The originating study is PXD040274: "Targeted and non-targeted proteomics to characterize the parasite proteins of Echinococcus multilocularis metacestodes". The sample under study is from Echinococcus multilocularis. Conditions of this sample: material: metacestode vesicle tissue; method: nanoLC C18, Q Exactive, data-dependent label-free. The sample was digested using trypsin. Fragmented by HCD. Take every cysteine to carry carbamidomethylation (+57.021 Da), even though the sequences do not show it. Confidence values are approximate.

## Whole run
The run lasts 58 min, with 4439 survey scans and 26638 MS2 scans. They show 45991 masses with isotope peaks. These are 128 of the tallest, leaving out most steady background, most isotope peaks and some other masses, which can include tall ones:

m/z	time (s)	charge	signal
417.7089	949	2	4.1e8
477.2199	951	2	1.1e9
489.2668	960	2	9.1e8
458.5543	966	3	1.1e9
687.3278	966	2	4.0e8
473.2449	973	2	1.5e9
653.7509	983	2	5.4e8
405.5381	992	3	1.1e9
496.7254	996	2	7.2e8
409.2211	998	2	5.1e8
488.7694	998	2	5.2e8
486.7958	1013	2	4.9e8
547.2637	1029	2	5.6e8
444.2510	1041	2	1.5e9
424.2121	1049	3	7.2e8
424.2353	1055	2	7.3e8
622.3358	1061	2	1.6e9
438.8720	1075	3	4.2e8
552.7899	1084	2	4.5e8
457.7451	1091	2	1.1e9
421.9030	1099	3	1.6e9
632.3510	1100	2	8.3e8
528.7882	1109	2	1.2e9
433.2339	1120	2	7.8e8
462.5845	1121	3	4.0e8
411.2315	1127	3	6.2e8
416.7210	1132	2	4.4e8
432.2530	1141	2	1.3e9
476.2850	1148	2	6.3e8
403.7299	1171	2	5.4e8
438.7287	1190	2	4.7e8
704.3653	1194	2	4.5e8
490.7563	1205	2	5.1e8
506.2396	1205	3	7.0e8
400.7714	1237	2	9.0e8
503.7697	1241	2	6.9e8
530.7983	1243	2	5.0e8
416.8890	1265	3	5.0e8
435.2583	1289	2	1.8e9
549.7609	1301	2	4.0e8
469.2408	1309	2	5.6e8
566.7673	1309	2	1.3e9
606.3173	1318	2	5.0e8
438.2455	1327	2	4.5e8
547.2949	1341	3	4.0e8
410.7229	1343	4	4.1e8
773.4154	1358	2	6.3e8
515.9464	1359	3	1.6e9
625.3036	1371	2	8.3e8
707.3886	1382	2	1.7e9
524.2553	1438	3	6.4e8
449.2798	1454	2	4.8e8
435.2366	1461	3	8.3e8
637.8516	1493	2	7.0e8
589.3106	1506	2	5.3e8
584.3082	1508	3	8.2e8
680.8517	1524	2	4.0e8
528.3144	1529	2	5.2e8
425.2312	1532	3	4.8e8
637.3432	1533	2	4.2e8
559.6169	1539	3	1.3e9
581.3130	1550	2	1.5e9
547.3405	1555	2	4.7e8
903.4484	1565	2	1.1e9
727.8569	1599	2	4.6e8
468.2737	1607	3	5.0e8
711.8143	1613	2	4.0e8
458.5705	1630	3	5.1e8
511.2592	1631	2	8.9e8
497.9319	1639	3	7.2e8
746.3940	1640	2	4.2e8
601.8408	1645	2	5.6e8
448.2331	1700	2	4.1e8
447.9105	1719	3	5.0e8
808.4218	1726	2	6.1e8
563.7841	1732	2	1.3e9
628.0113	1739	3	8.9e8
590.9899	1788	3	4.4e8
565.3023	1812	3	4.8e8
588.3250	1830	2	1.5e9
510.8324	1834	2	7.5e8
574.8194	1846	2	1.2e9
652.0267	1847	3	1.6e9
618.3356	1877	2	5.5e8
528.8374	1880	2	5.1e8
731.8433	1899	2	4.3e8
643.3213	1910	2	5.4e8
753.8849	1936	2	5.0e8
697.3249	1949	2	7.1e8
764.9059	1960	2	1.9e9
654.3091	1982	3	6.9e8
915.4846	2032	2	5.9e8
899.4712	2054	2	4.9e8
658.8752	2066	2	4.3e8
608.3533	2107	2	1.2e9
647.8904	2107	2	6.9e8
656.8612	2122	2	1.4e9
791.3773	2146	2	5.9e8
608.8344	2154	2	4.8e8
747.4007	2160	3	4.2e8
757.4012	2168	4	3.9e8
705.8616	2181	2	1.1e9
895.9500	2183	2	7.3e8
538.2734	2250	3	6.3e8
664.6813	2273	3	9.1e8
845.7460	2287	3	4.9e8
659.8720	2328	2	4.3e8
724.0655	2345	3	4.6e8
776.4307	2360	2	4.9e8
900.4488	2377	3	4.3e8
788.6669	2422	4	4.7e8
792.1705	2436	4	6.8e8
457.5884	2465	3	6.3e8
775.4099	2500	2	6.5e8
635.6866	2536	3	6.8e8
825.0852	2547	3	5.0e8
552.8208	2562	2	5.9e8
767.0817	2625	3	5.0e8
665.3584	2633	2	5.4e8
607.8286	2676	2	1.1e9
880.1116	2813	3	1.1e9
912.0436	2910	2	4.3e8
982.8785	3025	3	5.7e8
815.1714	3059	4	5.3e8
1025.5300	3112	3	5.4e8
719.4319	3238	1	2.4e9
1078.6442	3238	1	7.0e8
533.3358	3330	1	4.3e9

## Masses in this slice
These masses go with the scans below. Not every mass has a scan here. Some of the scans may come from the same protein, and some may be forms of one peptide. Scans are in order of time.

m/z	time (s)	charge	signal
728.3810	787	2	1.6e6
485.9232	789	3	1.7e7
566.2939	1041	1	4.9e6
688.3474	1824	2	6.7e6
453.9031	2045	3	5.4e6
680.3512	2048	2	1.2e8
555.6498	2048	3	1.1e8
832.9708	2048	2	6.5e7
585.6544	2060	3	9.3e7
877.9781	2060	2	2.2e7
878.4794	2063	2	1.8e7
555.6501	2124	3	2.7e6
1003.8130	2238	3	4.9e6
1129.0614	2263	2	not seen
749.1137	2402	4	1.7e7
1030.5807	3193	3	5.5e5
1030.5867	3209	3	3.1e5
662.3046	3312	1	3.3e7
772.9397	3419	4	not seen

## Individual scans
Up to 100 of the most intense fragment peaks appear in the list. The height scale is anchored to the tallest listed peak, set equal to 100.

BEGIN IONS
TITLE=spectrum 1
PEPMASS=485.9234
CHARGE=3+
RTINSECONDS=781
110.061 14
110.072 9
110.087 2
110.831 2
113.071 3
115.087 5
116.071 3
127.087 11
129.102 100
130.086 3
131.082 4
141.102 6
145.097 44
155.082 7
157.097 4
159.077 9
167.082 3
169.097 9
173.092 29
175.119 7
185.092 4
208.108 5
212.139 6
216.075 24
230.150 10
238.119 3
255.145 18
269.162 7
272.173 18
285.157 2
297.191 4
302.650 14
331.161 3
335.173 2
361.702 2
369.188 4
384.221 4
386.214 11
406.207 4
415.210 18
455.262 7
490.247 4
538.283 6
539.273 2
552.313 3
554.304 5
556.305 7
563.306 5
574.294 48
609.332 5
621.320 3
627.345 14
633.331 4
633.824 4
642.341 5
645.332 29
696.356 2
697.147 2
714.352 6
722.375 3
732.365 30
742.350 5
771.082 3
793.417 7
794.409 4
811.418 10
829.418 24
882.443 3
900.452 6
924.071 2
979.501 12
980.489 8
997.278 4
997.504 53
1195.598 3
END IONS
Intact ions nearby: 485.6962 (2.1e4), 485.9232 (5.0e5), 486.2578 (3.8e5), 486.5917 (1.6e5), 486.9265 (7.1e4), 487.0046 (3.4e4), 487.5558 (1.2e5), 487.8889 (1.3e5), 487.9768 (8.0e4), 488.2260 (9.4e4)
Rank 1: ATGTKPAPSASTNPR (confident)
From: ATP synthase subunit beta (EmuJ_000752000, A0A068YCF1)
Peak assignments: y1+ (175.119), y2+ (272.173), y3+ (386.214), y5+ (574.294), y6+ (645.332), y7+ (732.365), y8+ (829.418), y8++ (415.210), y9+ (900.452), y10+ (997.504), y11++ (563.306), y13++ (642.341), b2+ (173.092), b4+ (331.161), b6+ (556.305), b7+ (627.345), y2-NH3+ (255.145), y3-NH3+ (369.188), y7-H2O+ (714.352), y8-H2O++ (406.207), y9-H2O+ (882.443), y10-H2O+ (979.501), y10-NH3+ (980.489), y10-H2O++ (490.247), y11-H2O++ (554.304), y13-H2O++ (633.331), y13-NH3++ (633.824), b2-H2O+ (155.082), b7-H2O+ (609.332), b9-H2O+ (793.417), b9-NH3+ (794.409), a2+ (145.097), int TG-CO (131.082), int PA-CO (141.102), int PS-CO (157.097), int TG (159.077), int PS-H2O (167.082), int PA (169.097), int PS (185.092), int TK-H2O (212.139), int TK (230.150), int KPA (297.191), int GTKP (384.221)

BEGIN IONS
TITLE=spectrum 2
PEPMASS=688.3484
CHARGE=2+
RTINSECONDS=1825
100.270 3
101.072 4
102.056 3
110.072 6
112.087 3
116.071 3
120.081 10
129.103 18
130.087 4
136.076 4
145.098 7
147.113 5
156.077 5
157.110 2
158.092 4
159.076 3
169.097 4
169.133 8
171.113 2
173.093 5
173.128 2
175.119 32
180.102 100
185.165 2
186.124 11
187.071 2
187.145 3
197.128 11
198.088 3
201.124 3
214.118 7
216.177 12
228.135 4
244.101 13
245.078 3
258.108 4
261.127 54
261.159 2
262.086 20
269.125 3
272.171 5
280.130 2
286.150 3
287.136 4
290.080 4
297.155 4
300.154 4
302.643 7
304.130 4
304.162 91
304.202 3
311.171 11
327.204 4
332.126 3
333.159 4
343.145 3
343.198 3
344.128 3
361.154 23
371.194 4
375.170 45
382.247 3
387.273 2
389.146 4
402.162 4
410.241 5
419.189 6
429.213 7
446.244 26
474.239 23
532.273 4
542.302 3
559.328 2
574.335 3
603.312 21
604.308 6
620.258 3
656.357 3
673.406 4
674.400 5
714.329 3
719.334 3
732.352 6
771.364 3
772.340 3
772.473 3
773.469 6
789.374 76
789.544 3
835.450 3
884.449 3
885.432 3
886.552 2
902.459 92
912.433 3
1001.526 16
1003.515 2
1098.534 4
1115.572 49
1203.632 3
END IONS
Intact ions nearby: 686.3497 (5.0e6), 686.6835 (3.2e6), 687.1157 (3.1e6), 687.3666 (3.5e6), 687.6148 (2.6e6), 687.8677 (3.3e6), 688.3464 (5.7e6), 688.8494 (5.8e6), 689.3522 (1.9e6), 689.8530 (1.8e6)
Rank 1: IM(ox)NVIGEAIDER (confident)
From: ATP synthase subunit beta (EmuJ_000752000, A0A068YCF1)
Peak assignments: y1+ (175.119), y2+ (304.162), y3+ (419.189), y4+ (532.273), y5+ (603.312), y6+ (732.352), y7+ (789.374), y8+ (902.459), y9+ (1001.526), y10+ (1115.572), b2+ (261.127), b3+ (375.170), b4+ (474.239), y1-H2O+ (157.110), y1-NH3+ (158.092), y2-H2O+ (286.150), y2-NH3+ (287.136), y3-NH3+ (402.162), y7-H2O+ (771.364), y7-NH3+ (772.340), y8-H2O+ (884.449), y8-NH3+ (885.432), y10-NH3+ (1098.534), b2-CH4SO+ (197.128), b3-CH4SO+ (311.171), b4-CH4SO+ (410.241), a4+ (446.244), int GE-CO (159.076), int IG (171.113), int NV-CO (186.124), int GE (187.071), int NV (214.118), int DE (245.078), int GEA (258.108), int M(ox)N (262.086), int IGE (300.154), int NVI (327.204), int M(ox)NV (361.154), int IGEA (371.194), immonium E (102.056), immonium R-NH3 (112.087)

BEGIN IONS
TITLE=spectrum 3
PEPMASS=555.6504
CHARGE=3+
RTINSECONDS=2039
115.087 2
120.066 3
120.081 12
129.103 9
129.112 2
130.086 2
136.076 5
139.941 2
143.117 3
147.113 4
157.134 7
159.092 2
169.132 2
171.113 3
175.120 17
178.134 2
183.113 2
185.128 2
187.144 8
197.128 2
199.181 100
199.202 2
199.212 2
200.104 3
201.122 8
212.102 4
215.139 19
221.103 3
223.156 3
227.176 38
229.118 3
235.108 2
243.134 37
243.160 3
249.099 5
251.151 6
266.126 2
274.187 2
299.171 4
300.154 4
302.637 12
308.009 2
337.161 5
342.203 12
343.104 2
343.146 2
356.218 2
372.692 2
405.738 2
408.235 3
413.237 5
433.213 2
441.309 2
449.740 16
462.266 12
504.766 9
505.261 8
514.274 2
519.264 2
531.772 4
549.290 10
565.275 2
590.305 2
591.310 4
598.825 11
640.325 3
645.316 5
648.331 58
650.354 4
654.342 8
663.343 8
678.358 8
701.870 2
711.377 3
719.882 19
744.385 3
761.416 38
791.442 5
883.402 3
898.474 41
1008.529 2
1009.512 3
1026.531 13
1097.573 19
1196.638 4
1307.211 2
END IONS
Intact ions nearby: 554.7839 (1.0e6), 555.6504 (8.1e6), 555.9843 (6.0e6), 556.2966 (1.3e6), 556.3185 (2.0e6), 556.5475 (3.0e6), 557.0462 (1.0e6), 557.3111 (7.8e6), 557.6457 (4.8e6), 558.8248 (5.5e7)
Rank 1: LILEVAQHLGESTVR (confident)
From: ATP synthase subunit beta (EmuJ_000752000, A0A068YCF1)
Peak assignments: y1+ (175.120), y2+ (274.187), y4+ (462.266), y5+ (591.310), y6+ (648.331), y7+ (761.416), y8+ (898.474), y8++ (449.740), y9+ (1026.531), y10+ (1097.573), y10++ (549.290), y11+ (1196.638), y11++ (598.825), y12++ (663.343), y13++ (719.882), b2+ (227.176), y7-NH3+ (744.385), y9-H2O+ (1008.529), y9-NH3+ (1009.512), y9-H2O++ (504.766), y9-NH3++ (505.261), y11-NH3++ (590.305), y12-H2O++ (654.342), y13-NH3++ (711.377), a2+ (199.181), int VA-CO (143.117), int VA (171.113), int TV-H2O (183.113), int AQ (200.104), int TV (201.122), int LE-CO (215.139), int HL-CO (223.156), int EV (229.118), int LE (243.134), int HL (251.151), int QH (266.126), int VAQ (299.171), int EVA (300.154), int AQH (337.161), int LEV (342.203), int ILE (356.218), int LEVA (413.237), immonium R (129.112)

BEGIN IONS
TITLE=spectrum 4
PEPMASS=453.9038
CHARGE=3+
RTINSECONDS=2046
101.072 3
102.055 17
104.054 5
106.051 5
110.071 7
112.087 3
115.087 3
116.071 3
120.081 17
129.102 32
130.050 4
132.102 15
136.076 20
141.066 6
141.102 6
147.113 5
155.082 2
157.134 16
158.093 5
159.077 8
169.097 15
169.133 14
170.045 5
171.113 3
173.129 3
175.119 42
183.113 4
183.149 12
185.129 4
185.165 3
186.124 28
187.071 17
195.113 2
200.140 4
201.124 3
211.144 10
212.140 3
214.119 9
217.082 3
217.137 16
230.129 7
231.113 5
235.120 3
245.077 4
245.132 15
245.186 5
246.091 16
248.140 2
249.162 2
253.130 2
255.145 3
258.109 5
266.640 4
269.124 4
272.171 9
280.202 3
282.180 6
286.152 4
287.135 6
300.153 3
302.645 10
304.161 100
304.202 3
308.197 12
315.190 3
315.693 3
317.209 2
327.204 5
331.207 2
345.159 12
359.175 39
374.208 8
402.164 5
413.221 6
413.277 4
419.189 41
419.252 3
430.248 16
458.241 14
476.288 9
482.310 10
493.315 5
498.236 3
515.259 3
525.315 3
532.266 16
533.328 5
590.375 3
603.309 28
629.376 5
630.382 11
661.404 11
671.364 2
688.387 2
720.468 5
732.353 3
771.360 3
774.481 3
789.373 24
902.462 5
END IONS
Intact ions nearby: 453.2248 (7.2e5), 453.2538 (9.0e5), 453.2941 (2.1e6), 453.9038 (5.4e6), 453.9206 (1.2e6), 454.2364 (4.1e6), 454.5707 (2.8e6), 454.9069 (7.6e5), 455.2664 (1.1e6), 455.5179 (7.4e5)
Against scan 2, this peptide measures about 15.99 Da lighter. The peaks in common include scan 2's y1+, y2+, y3+, y5+, y6+, y7+ and y8+. Moved by the same mass: that scan's b2+ to 245.132, b3+ to 359.175, b4+ to 458.241.
Rank 1: IMNVIGEAIDER (confident)
From: ATP synthase subunit beta (EmuJ_000752000, A0A068YCF1)
Peak assignments: y1+ (175.119), y2+ (304.161), y3+ (419.189), y4++ (266.640), y5+ (603.309), y6+ (732.353), y7+ (789.373), y8+ (902.462), b2+ (245.132), b3+ (359.175), b4+ (458.241), y1-NH3+ (158.093), y2-H2O+ (286.152), y2-NH3+ (287.135), y3-NH3+ (402.164), y7-H2O+ (771.360), a2+ (217.137), a4+ (430.248), int GEA (258.109), int IGE (300.153), int NVI (327.204), int MNV (345.159), immonium E (102.055), immonium M (104.054), immonium R-NH3 (112.087)

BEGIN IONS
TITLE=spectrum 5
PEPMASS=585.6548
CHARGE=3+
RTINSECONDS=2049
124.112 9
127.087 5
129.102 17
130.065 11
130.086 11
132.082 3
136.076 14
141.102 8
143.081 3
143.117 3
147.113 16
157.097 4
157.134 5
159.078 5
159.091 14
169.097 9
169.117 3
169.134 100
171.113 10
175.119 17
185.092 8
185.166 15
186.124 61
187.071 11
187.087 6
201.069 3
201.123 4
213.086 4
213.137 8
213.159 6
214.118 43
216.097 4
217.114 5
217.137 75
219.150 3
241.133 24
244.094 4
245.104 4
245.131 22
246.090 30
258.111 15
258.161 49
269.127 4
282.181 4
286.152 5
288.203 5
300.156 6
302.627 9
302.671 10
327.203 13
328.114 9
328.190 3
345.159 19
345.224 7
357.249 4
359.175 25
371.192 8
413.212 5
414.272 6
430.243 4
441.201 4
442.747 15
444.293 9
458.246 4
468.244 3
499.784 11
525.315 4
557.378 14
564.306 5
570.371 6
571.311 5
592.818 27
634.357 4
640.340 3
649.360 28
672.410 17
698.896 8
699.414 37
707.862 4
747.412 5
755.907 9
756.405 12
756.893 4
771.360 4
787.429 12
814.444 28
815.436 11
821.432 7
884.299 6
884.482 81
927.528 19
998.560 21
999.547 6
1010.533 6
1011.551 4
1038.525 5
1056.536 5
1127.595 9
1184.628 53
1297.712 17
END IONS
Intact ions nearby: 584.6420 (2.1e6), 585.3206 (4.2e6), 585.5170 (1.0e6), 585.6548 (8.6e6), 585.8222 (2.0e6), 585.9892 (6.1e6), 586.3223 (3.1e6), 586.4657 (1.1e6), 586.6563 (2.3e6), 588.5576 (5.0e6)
Against scan 4, this peptide measures about 395.25 Da heavier. Recurring here: that scan's b2+, b3+ and b4+. Shifted by that mass: scan 4's y1+ to 570.371 (y5+ here), y2+ to 699.414 (y6+ here), y3+ to 814.444 (y7+ here), y5+ to 998.560 (y9+ here), y6+ to 1127.595 (y10+ here).
Rank 1: IMNVIGEAIDERGPIK (confident)
From: ATP synthase subunit beta (EmuJ_000752000, A0A068YCF1)
Peak assignments: y1+ (147.113), y3+ (357.249), y4+ (414.272), y5+ (570.371), y6+ (699.414), y7+ (814.444), y8+ (927.528), y9+ (998.560), y9++ (499.784), y10+ (1127.595), y10++ (564.306), y11+ (1184.628), y11++ (592.818), y12+ (1297.712), y12++ (649.360), y13++ (698.896), y14++ (755.907), y15++ (821.432), b2+ (245.131), b3+ (359.175), b4+ (458.246), b10+ (1056.536), y1-H2O+ (129.102), y1-NH3+ (130.086), y14-NH3++ (747.412), b10-H2O+ (1038.525), a2+ (217.137), int IGE (300.156), int NVI (327.203), int MNV (345.159), int IGEA (371.192), y14++ 13C (756.405)
Further peaks fit a co-eluting peptide: WVPDDLVVAR [z=2] - y1+ (175.119), y3+ (345.224), y4+ (444.293), y5+ (557.378), y7+ (787.429), y8+ (884.482)

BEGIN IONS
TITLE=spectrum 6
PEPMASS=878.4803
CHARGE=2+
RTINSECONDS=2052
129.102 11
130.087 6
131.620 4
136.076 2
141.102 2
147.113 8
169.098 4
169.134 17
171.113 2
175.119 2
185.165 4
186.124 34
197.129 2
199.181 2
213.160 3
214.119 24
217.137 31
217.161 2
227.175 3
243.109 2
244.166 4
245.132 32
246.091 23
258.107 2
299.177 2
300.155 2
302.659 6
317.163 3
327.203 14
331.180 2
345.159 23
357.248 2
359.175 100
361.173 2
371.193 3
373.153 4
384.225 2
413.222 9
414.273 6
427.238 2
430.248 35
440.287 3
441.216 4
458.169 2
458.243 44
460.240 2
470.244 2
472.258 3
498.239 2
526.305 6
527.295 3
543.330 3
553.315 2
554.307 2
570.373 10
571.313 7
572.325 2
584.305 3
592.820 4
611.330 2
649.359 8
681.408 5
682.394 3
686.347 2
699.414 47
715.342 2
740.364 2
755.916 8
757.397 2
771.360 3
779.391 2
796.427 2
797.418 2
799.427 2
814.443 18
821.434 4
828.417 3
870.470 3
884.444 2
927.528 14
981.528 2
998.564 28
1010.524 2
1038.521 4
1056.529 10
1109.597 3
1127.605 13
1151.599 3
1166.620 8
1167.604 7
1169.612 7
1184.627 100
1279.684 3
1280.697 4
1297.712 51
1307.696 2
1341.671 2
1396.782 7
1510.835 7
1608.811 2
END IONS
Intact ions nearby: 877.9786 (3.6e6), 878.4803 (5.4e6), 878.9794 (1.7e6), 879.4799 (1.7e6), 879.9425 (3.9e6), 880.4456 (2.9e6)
Rank 1: IMNVIGEAIDERGPIK as its M+1 isotope (confident)
From: ATP synthase subunit beta (EmuJ_000752000, A0A068YCF1)
Peak assignments: y1+ (147.113), y3+ (357.248), y4+ (414.273), y5+ (570.373), y6+ (699.414), y7+ (814.443), y8+ (927.528), y9+ (998.564), y10+ (1127.605), y11+ (1184.627), y11++ (592.820), y12+ (1297.712), y12++ (649.359), y13+ (1396.782), y14+ (1510.835), y14++ (755.916), y15++ (821.434), b2+ (245.132), b3+ (359.175), b4+ (458.243), b7+ (757.397), y1-H2O+ (129.102), y1-NH3+ (130.087), y6-H2O+ (681.408), y6-NH3+ (682.394), y7-H2O+ (796.427), y7-NH3+ (797.418), y9-NH3+ (981.528), y10-H2O+ (1109.597), y11-H2O+ (1166.620), y11-NH3+ (1167.604), y11-NH3++ (584.305), b4-NH3+ (441.216), b5-H2O+ (553.315), b5-NH3+ (554.307), b7-NH3+ (740.364), b10-H2O+ (1038.521), a2+ (217.137), a3+ (331.180), a4+ (430.248), int IG (171.113), int VI-CO (185.165), int NV-CO (186.124), int VI (213.160), int NV (214.119), int MN (246.091), int GEA (258.107), int IGE (300.155), int NVI (327.203), int MNV (345.159), int IGEA (371.193), int NVIG (384.225)

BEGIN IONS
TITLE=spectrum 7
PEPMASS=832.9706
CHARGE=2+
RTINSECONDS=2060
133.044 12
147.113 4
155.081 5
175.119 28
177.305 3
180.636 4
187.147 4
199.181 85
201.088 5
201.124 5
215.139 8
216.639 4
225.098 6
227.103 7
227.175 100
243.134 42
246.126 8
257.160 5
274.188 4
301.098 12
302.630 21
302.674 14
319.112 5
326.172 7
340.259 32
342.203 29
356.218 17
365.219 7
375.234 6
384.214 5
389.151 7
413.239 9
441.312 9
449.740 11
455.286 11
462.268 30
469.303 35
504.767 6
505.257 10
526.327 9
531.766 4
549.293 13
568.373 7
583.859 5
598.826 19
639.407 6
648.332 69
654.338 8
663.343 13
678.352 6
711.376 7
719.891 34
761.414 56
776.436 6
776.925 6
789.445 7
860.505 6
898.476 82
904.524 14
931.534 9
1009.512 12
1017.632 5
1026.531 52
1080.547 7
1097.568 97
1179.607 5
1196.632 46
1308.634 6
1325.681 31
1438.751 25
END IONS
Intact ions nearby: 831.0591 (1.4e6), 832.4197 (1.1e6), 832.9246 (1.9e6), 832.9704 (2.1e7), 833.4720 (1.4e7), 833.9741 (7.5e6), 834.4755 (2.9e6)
Same neutral mass as scan 3, at another charge and at about the same time. Shared peaks include that scan's y8++, y9+, y10+, y10++, y11+, y11++, y12++ and y13++.
Rank 1: LILEVAQHLGESTVR (confident)
From: ATP synthase subunit beta (EmuJ_000752000, A0A068YCF1)
Peak assignments: y1+ (175.119), y2+ (274.188), y3+ (375.234), y4+ (462.268), y6+ (648.332), y7+ (761.414), y8+ (898.476), y8++ (449.740), y9+ (1026.531), y10+ (1097.568), y10++ (549.293), y11+ (1196.632), y11++ (598.826), y12+ (1325.681), y12++ (663.343), y13+ (1438.751), y13++ (719.891), y14++ (776.436), b2+ (227.175), b3+ (340.259), b4+ (469.303), b5+ (568.373), b6+ (639.407), b8+ (904.524), y2-NH3+ (257.160), y9-NH3+ (1009.512), y9-H2O++ (504.767), y9-NH3++ (505.257), y10-NH3+ (1080.547), y11-NH3+ (1179.607), y12-H2O++ (654.338), y13-NH3++ (711.376), a2+ (199.181), int TV (201.124), int LE-CO (215.139), int LE (243.134), int LEV (342.203), int ILE (356.218), int LEVA (413.239), int ILEV (455.286)

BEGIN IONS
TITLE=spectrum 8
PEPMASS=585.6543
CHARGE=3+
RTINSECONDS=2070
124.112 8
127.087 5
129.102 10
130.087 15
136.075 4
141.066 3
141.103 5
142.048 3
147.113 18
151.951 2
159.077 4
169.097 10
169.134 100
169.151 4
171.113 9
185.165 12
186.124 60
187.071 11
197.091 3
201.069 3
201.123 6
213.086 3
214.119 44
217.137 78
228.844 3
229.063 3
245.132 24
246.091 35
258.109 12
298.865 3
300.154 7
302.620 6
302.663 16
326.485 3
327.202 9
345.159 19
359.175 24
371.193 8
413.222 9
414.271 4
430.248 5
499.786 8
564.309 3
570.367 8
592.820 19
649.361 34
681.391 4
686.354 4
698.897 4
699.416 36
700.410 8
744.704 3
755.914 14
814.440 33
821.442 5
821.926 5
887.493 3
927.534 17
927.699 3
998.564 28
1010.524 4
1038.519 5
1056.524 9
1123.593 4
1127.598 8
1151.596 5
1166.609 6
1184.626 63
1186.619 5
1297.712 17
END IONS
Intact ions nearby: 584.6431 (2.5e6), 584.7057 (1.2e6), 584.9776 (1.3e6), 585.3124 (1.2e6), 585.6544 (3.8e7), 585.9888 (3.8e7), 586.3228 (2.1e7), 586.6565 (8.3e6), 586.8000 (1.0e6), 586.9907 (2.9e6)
The same precursor as scan 5 and at about the same time. Recurring here: scan 5's y10++, y11+, y11++, y12+, y12++, y13++, y14++ and y15++.
Rank 1: IMNVIGEAIDERGPIK (confident)
From: ATP synthase subunit beta (EmuJ_000752000, A0A068YCF1)
Peak assignments: y1+ (147.113), y4+ (414.271), y5+ (570.367), y6+ (699.416), y7+ (814.440), y8+ (927.534), y9+ (998.564), y9++ (499.786), y10+ (1127.598), y10++ (564.309), y11+ (1184.626), y11++ (592.820), y12+ (1297.712), y12++ (649.361), y13++ (698.897), y14++ (755.914), y15++ (821.442), b2+ (245.132), b3+ (359.175), y1-H2O+ (129.102), y1-NH3+ (130.087), y11-H2O+ (1166.609), b10-H2O+ (1038.519), a2+ (217.137), int GE-CO (159.077), int IG (171.113), int NV-CO (186.124), int GE (187.071), int NV (214.119), int MN (246.091), int GEA (258.109), int IGE (300.154), int NVI (327.202), int MNV (345.159), int IGEA (371.193)

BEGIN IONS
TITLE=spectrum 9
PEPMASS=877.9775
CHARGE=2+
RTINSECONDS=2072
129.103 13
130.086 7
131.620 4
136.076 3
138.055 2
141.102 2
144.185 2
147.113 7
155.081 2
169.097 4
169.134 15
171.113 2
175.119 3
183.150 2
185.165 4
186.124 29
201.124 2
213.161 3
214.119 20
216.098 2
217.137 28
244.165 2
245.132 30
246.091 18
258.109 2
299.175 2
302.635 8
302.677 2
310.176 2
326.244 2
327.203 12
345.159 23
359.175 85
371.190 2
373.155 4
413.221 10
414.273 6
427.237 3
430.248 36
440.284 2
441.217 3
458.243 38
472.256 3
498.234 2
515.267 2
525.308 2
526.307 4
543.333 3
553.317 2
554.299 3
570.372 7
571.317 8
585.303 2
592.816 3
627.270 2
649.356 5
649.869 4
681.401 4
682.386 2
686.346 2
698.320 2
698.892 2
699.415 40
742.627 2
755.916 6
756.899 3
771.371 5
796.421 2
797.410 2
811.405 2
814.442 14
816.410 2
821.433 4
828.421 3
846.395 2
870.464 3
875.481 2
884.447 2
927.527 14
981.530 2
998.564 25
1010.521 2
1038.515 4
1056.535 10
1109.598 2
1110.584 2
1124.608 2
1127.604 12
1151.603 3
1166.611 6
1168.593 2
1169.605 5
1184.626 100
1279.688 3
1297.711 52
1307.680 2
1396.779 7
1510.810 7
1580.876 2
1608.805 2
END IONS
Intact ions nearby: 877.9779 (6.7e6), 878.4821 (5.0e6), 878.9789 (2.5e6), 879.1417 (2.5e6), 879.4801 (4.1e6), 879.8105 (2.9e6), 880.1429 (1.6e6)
The same neutral mass as scan 8, at another charge and at about the same time. Recurring here: scan 8's y10+, y11+, y11++, y12+, y12++, y13++, y14++ and y15++.
Rank 1: IMNVIGEAIDERGPIK (confident)
From: ATP synthase subunit beta (EmuJ_000752000, A0A068YCF1)
Peak assignments: y1+ (147.113), y4+ (414.273), y5+ (570.372), y6+ (699.415), y7+ (814.442), y8+ (927.527), y9+ (998.564), y10+ (1127.604), y11+ (1184.626), y11++ (592.816), y12+ (1297.711), y12++ (649.356), y13+ (1396.779), y13++ (698.892), y14+ (1510.810), y14++ (755.916), y15++ (821.433), b2+ (245.132), b3+ (359.175), b4+ (458.243), b8+ (828.421), b10+ (1056.535), y1-H2O+ (129.103), y1-NH3+ (130.086), y6-H2O+ (681.401), y6-NH3+ (682.386), y7-NH3+ (797.410), y9-NH3+ (981.530), y10-H2O+ (1109.598), y10-NH3+ (1110.584), y11-H2O+ (1166.611), y12-H2O+ (1279.688), b4-NH3+ (441.217), b5-H2O+ (553.317), b5-NH3+ (554.299), b8-NH3+ (811.405), a2+ (217.137), a4+ (430.248), int GP (155.081), int IG (171.113), int VI-CO (185.165), int NV-CO (186.124), int VI (213.161), int NV (214.119), int MN (246.091), int GEA (258.109), int NVI (327.203), int MNV (345.159), int IGEA (371.190)

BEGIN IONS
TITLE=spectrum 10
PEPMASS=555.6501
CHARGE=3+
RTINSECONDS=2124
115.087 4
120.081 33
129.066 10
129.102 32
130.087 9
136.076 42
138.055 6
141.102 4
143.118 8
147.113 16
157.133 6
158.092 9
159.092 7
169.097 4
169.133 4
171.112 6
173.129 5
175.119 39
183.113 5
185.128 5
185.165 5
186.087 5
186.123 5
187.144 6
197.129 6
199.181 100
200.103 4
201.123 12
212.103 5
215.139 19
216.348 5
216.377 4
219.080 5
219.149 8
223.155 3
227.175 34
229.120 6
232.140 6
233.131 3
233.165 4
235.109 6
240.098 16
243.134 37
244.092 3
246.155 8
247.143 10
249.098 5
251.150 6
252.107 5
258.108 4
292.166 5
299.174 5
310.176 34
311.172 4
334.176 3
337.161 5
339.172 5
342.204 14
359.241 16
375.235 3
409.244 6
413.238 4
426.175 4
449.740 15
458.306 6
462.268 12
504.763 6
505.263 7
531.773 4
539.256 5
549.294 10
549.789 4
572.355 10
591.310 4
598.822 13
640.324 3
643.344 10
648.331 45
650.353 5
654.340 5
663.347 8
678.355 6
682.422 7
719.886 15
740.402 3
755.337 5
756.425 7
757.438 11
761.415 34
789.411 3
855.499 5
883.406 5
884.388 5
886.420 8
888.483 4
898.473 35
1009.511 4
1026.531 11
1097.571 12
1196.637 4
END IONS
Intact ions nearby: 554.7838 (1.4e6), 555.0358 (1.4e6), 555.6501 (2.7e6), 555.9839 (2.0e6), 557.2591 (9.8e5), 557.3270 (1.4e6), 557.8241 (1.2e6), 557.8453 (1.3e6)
The same precursor as scan 3. The peaks in common include scan 3's y8++, y9+, y10+, y10++, y11+, y11++, y12++ and y13++.
Rank 1: LILEVAQHLGESTVR (confident)
From: ATP synthase subunit beta (EmuJ_000752000, A0A068YCF1)
Peak assignments: y1+ (175.119), y3+ (375.235), y4+ (462.268), y5+ (591.310), y6+ (648.331), y7+ (761.415), y8+ (898.473), y8++ (449.740), y9+ (1026.531), y10+ (1097.571), y10++ (549.294), y11+ (1196.637), y11++ (598.822), y12++ (663.347), y13++ (719.886), b2+ (227.175), y1-NH3+ (158.092), y9-NH3+ (1009.511), y9-H2O++ (504.763), y12-H2O++ (654.340), a2+ (199.181), int VAQ (299.174), int AQH (337.161), int LEV (342.204), int LEVA (413.238)

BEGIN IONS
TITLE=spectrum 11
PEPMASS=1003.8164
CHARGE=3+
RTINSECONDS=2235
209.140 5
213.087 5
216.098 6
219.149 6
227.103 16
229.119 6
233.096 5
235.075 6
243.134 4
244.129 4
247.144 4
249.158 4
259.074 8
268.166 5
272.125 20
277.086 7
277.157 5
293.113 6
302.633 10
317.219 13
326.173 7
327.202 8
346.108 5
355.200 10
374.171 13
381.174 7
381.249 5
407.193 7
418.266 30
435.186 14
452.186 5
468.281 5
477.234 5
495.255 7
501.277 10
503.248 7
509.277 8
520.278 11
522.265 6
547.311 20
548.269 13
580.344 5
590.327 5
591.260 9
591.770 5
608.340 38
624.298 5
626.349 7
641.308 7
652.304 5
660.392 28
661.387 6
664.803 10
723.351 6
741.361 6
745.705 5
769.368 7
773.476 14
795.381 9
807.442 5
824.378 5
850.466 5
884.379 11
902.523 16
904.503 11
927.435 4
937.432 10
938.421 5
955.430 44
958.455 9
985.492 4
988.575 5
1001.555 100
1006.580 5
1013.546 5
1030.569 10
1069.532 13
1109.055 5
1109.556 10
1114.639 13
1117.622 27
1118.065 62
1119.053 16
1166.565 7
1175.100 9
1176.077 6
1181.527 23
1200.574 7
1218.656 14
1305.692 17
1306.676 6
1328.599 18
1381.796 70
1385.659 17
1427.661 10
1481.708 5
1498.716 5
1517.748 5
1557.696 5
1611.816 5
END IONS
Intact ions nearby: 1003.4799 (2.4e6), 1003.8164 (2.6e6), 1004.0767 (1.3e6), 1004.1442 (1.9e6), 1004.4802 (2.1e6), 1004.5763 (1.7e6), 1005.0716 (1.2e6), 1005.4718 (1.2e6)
Rank 1: MTASIHQDAPEFVEM(ox)STSQEILETGIK as its M+1 isotope (confident)
From: ATP synthase subunit beta (EmuJ_000752000, A0A068YCF1)
Peak assignments: y3+ (317.219), y4+ (418.266), y5+ (547.311), y6+ (660.392), y7+ (773.476), y8+ (902.523), y9+ (1030.569), y10+ (1117.622), y11+ (1218.656), y12+ (1305.692), b2+ (233.096), b6+ (641.308), b7+ (769.368), b9+ (955.430), b11+ (1181.527), b11++ (591.260), b12+ (1328.599), b12++ (664.803), b13+ (1427.661), y9-NH3+ (1013.546), a9+ (927.435), int PEF (374.171), int HQDA (452.186)

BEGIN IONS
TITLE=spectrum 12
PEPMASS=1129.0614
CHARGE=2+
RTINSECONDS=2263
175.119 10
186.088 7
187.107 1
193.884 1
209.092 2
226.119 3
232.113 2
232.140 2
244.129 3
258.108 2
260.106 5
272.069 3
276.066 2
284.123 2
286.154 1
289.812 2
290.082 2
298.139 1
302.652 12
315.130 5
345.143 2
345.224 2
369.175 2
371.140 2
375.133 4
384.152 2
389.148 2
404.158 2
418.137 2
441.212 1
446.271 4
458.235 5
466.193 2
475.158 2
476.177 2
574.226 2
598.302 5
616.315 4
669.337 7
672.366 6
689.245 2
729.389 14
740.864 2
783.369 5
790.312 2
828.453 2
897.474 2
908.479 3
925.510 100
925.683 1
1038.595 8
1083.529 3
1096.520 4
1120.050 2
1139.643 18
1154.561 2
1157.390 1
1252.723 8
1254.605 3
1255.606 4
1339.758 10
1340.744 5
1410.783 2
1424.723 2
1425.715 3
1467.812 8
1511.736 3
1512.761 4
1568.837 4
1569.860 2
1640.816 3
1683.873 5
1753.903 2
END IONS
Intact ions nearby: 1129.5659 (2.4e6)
Rank 1: GQECVDTGASITIPVGPETLGR (confident)
From: ATP synthase subunit beta (EmuJ_000752000, A0A068YCF1)
Peak assignments: y1+ (175.119), y2+ (232.140), y3+ (345.224), y4+ (446.271), y6+ (672.366), y7+ (729.389), y8+ (828.453), y9+ (925.510), y10+ (1038.595), y11+ (1139.643), y12+ (1252.723), y13+ (1339.758), y14+ (1410.783), y15+ (1467.812), y17+ (1683.873), b2+ (186.088), b3+ (315.130), b4+ (475.158), b5+ (574.226), b6+ (689.245), b7+ (790.312), y9-NH3+ (908.479), p-H2O++ (1120.050), int CV-CO (232.113), int QE (258.108), int CV (260.106), int EC-H2O (272.069), int GPE (284.123), int EC (290.082), int DTGA (345.143), int ECV-H2O (371.140), int CVD (375.133), int ECV (389.148), int QEC (418.137), int CVDT (476.177)

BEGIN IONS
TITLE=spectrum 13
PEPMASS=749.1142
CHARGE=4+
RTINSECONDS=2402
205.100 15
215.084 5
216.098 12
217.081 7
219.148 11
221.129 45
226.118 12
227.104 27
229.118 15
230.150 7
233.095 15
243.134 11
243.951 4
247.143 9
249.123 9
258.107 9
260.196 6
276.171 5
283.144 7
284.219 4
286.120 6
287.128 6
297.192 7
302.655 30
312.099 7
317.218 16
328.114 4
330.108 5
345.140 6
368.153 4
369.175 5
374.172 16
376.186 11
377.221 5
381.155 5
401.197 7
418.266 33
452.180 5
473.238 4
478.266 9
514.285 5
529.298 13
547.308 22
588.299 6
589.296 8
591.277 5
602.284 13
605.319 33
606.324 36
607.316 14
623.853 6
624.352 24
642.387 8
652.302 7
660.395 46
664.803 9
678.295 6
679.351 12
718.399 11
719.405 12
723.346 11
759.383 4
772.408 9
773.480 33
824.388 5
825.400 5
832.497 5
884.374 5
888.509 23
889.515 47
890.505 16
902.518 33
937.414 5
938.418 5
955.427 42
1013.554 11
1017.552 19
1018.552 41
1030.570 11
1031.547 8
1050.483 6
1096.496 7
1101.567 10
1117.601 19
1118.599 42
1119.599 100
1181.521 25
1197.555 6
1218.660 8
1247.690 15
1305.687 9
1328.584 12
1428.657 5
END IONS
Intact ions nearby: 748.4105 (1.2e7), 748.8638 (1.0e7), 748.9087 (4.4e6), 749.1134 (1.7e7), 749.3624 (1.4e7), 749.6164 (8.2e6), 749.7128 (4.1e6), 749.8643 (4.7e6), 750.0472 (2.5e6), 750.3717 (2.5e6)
Rank 1: MTASIHQDAPEFVEMSTSQEILETGIK as its M+1 isotope (confident)
From: ATP synthase subunit beta (EmuJ_000752000, A0A068YCF1)
Peak assignments: y2+ (260.196), y3+ (317.218), y4+ (418.266), y5+ (547.308), y6+ (660.395), y7+ (773.480), y8+ (902.518), y9+ (1030.570), y10+ (1117.601), y11+ (1218.660), y12+ (1305.687), b2+ (233.095), b9+ (955.427), b11+ (1181.521), b11++ (591.277), b12+ (1328.584), b12++ (664.803), b17++ (938.418), y5-H2O+ (529.298), y6-H2O+ (642.387), y9-NH3+ (1013.554), b2-H2O+ (215.084), b3-H2O+ (286.120), b7-H2O++ (376.186), b9-H2O+ (937.414), a2+ (205.100), int SQE (345.140), int PEF (374.172), int PEFV (473.238), int PEFVE (602.284), y10+ 13C (1118.599)

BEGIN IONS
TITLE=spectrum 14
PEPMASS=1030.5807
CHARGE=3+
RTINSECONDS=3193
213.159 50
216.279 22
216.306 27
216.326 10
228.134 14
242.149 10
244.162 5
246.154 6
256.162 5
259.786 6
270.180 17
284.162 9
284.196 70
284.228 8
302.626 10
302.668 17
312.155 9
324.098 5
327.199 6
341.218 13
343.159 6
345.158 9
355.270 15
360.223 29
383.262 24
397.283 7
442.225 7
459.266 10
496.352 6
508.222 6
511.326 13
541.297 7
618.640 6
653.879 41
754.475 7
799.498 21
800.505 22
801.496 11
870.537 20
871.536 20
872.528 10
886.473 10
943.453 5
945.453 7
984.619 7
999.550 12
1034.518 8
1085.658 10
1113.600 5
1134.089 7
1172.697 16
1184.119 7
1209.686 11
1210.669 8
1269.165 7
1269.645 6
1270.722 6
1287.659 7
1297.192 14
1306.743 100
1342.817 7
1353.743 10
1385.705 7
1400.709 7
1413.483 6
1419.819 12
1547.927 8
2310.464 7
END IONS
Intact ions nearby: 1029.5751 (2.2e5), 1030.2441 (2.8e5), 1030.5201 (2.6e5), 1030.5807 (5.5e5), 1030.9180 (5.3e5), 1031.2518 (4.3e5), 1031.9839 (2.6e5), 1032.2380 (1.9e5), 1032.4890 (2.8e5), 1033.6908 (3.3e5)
Rank 1: IVAVIGAVVDVQFDDKLPPILNALEVQGR as its M+1 isotope (probable) or IVAVIGAVVDVQ(deam)FDDKLPPILNALEVQGR (unlikely)
From: ATP synthase subunit beta (EmuJ_000752000, A0A068YCF1)
Peak assignments, assuming the first: y4+ (459.266), y8+ (886.473), y9+ (999.550), y11+ (1209.686), y12+ (1306.743), y12++ (653.879), y13+ (1419.819), y14+ (1547.927), y20++ (1134.089), y24++ (1297.192), y25++ (1353.743), b2+ (213.159), b3+ (284.196), b4+ (383.262), b5+ (496.352), a4+ (355.270), int VQ (228.134), int IGA (242.149), int VAV (270.180), int GAVV (327.199), int ILN (341.218), int DVQ (343.159), int VDVQ (442.225)

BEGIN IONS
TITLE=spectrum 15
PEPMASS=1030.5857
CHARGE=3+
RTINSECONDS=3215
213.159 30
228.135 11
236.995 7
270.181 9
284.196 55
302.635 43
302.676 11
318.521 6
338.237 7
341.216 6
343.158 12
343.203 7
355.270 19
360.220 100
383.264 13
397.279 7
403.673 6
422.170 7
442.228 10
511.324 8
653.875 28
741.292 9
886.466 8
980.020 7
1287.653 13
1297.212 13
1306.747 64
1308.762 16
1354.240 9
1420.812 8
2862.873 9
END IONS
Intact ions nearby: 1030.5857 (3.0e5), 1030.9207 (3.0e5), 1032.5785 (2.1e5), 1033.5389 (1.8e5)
Rank 1: IVAVIGAVVDVQFDDKLPPILNALEVQGR as its M+1 isotope (possible)
From: ATP synthase subunit beta (EmuJ_000752000, A0A068YCF1), if the peptide is right
Peak assignments: y8+ (886.466), y12+ (1306.747), y12++ (653.875), b2+ (213.159), b3+ (284.196), b4+ (383.264), a4+ (355.270), int GAV (228.135), int VAV (270.181), int ILN (341.216), int DVQ (343.158), int VDVQ (442.228)

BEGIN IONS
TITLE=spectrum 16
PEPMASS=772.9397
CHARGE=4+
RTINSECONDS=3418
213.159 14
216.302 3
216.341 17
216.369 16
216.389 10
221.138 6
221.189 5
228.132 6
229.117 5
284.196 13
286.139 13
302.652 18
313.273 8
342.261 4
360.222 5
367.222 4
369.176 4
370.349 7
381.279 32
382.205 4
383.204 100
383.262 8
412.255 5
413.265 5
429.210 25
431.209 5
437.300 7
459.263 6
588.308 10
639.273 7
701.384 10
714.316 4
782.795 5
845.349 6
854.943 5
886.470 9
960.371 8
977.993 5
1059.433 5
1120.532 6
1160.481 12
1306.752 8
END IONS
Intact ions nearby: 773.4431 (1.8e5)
Rank 1: IVAVIGAVVDVQFDDKLPPILNALEVQGR (probable)
From: ATP synthase subunit beta (EmuJ_000752000, A0A068YCF1)
Peak assignments: y4+ (459.263), y5+ (588.308), y6+ (701.384), y8+ (886.470), y12+ (1306.752), b2+ (213.159), b3+ (284.196), b4+ (383.262)

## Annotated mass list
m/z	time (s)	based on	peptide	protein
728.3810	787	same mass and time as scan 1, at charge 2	ATGTKPAPSASTNPR	ATP synthase subunit beta (A0A068YCF1)
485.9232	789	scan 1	ATGTKPAPSASTNPR	ATP synthase subunit beta (A0A068YCF1)
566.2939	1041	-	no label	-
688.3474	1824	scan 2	IM(ox)NVIGEAIDER	ATP synthase subunit beta (A0A068YCF1)
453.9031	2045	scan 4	IMNVIGEAIDER	ATP synthase subunit beta (A0A068YCF1)
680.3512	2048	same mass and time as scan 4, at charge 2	IMNVIGEAIDER	ATP synthase subunit beta (A0A068YCF1)
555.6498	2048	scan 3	LILEVAQHLGESTVR	ATP synthase subunit beta (A0A068YCF1)
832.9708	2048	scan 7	LILEVAQHLGESTVR	ATP synthase subunit beta (A0A068YCF1)
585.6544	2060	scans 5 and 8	IMNVIGEAIDERGPIK	ATP synthase subunit beta (A0A068YCF1)
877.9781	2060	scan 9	IMNVIGEAIDERGPIK	ATP synthase subunit beta (A0A068YCF1)
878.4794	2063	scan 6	IMNVIGEAIDERGPIK as its M+1 isotope	ATP synthase subunit beta (A0A068YCF1)
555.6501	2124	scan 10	LILEVAQHLGESTVR	ATP synthase subunit beta (A0A068YCF1)
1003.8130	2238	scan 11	MTASIHQDAPEFVEM(ox)STSQEILETGIK as its M+1 isotope	ATP synthase subunit beta (A0A068YCF1)
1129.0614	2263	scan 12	GQECVDTGASITIPVGPETLGR	ATP synthase subunit beta (A0A068YCF1)
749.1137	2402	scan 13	MTASIHQDAPEFVEMSTSQEILETGIK as its M+1 isotope	ATP synthase subunit beta (A0A068YCF1)
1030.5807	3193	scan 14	IVAVIGAVVDVQFDDKLPPILNALEVQGR as its M+1 isotope	ATP synthase subunit beta (A0A068YCF1)
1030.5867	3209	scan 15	IVAVIGAVVDVQFDDKLPPILNALEVQGR as its M+1 isotope (uncertain)	ATP synthase subunit beta (A0A068YCF1), if the peptide is right
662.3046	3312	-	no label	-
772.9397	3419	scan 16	IVAVIGAVVDVQFDDKLPPILNALEVQGR	ATP synthase subunit beta (A0A068YCF1)

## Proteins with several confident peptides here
- Scans 1, 2, 3, 4, 5, 6, 7, 8, 9, 10, 11, 12, 13, 14 and 16: 7 peptides of ATP synthase subunit beta (EmuJ_000752000, A0A068YCF1). These scans cover residues 38-52, 55-83, 87-101, 114-151 and 154-180 of its 524 residues. Scan 15 may belong here too.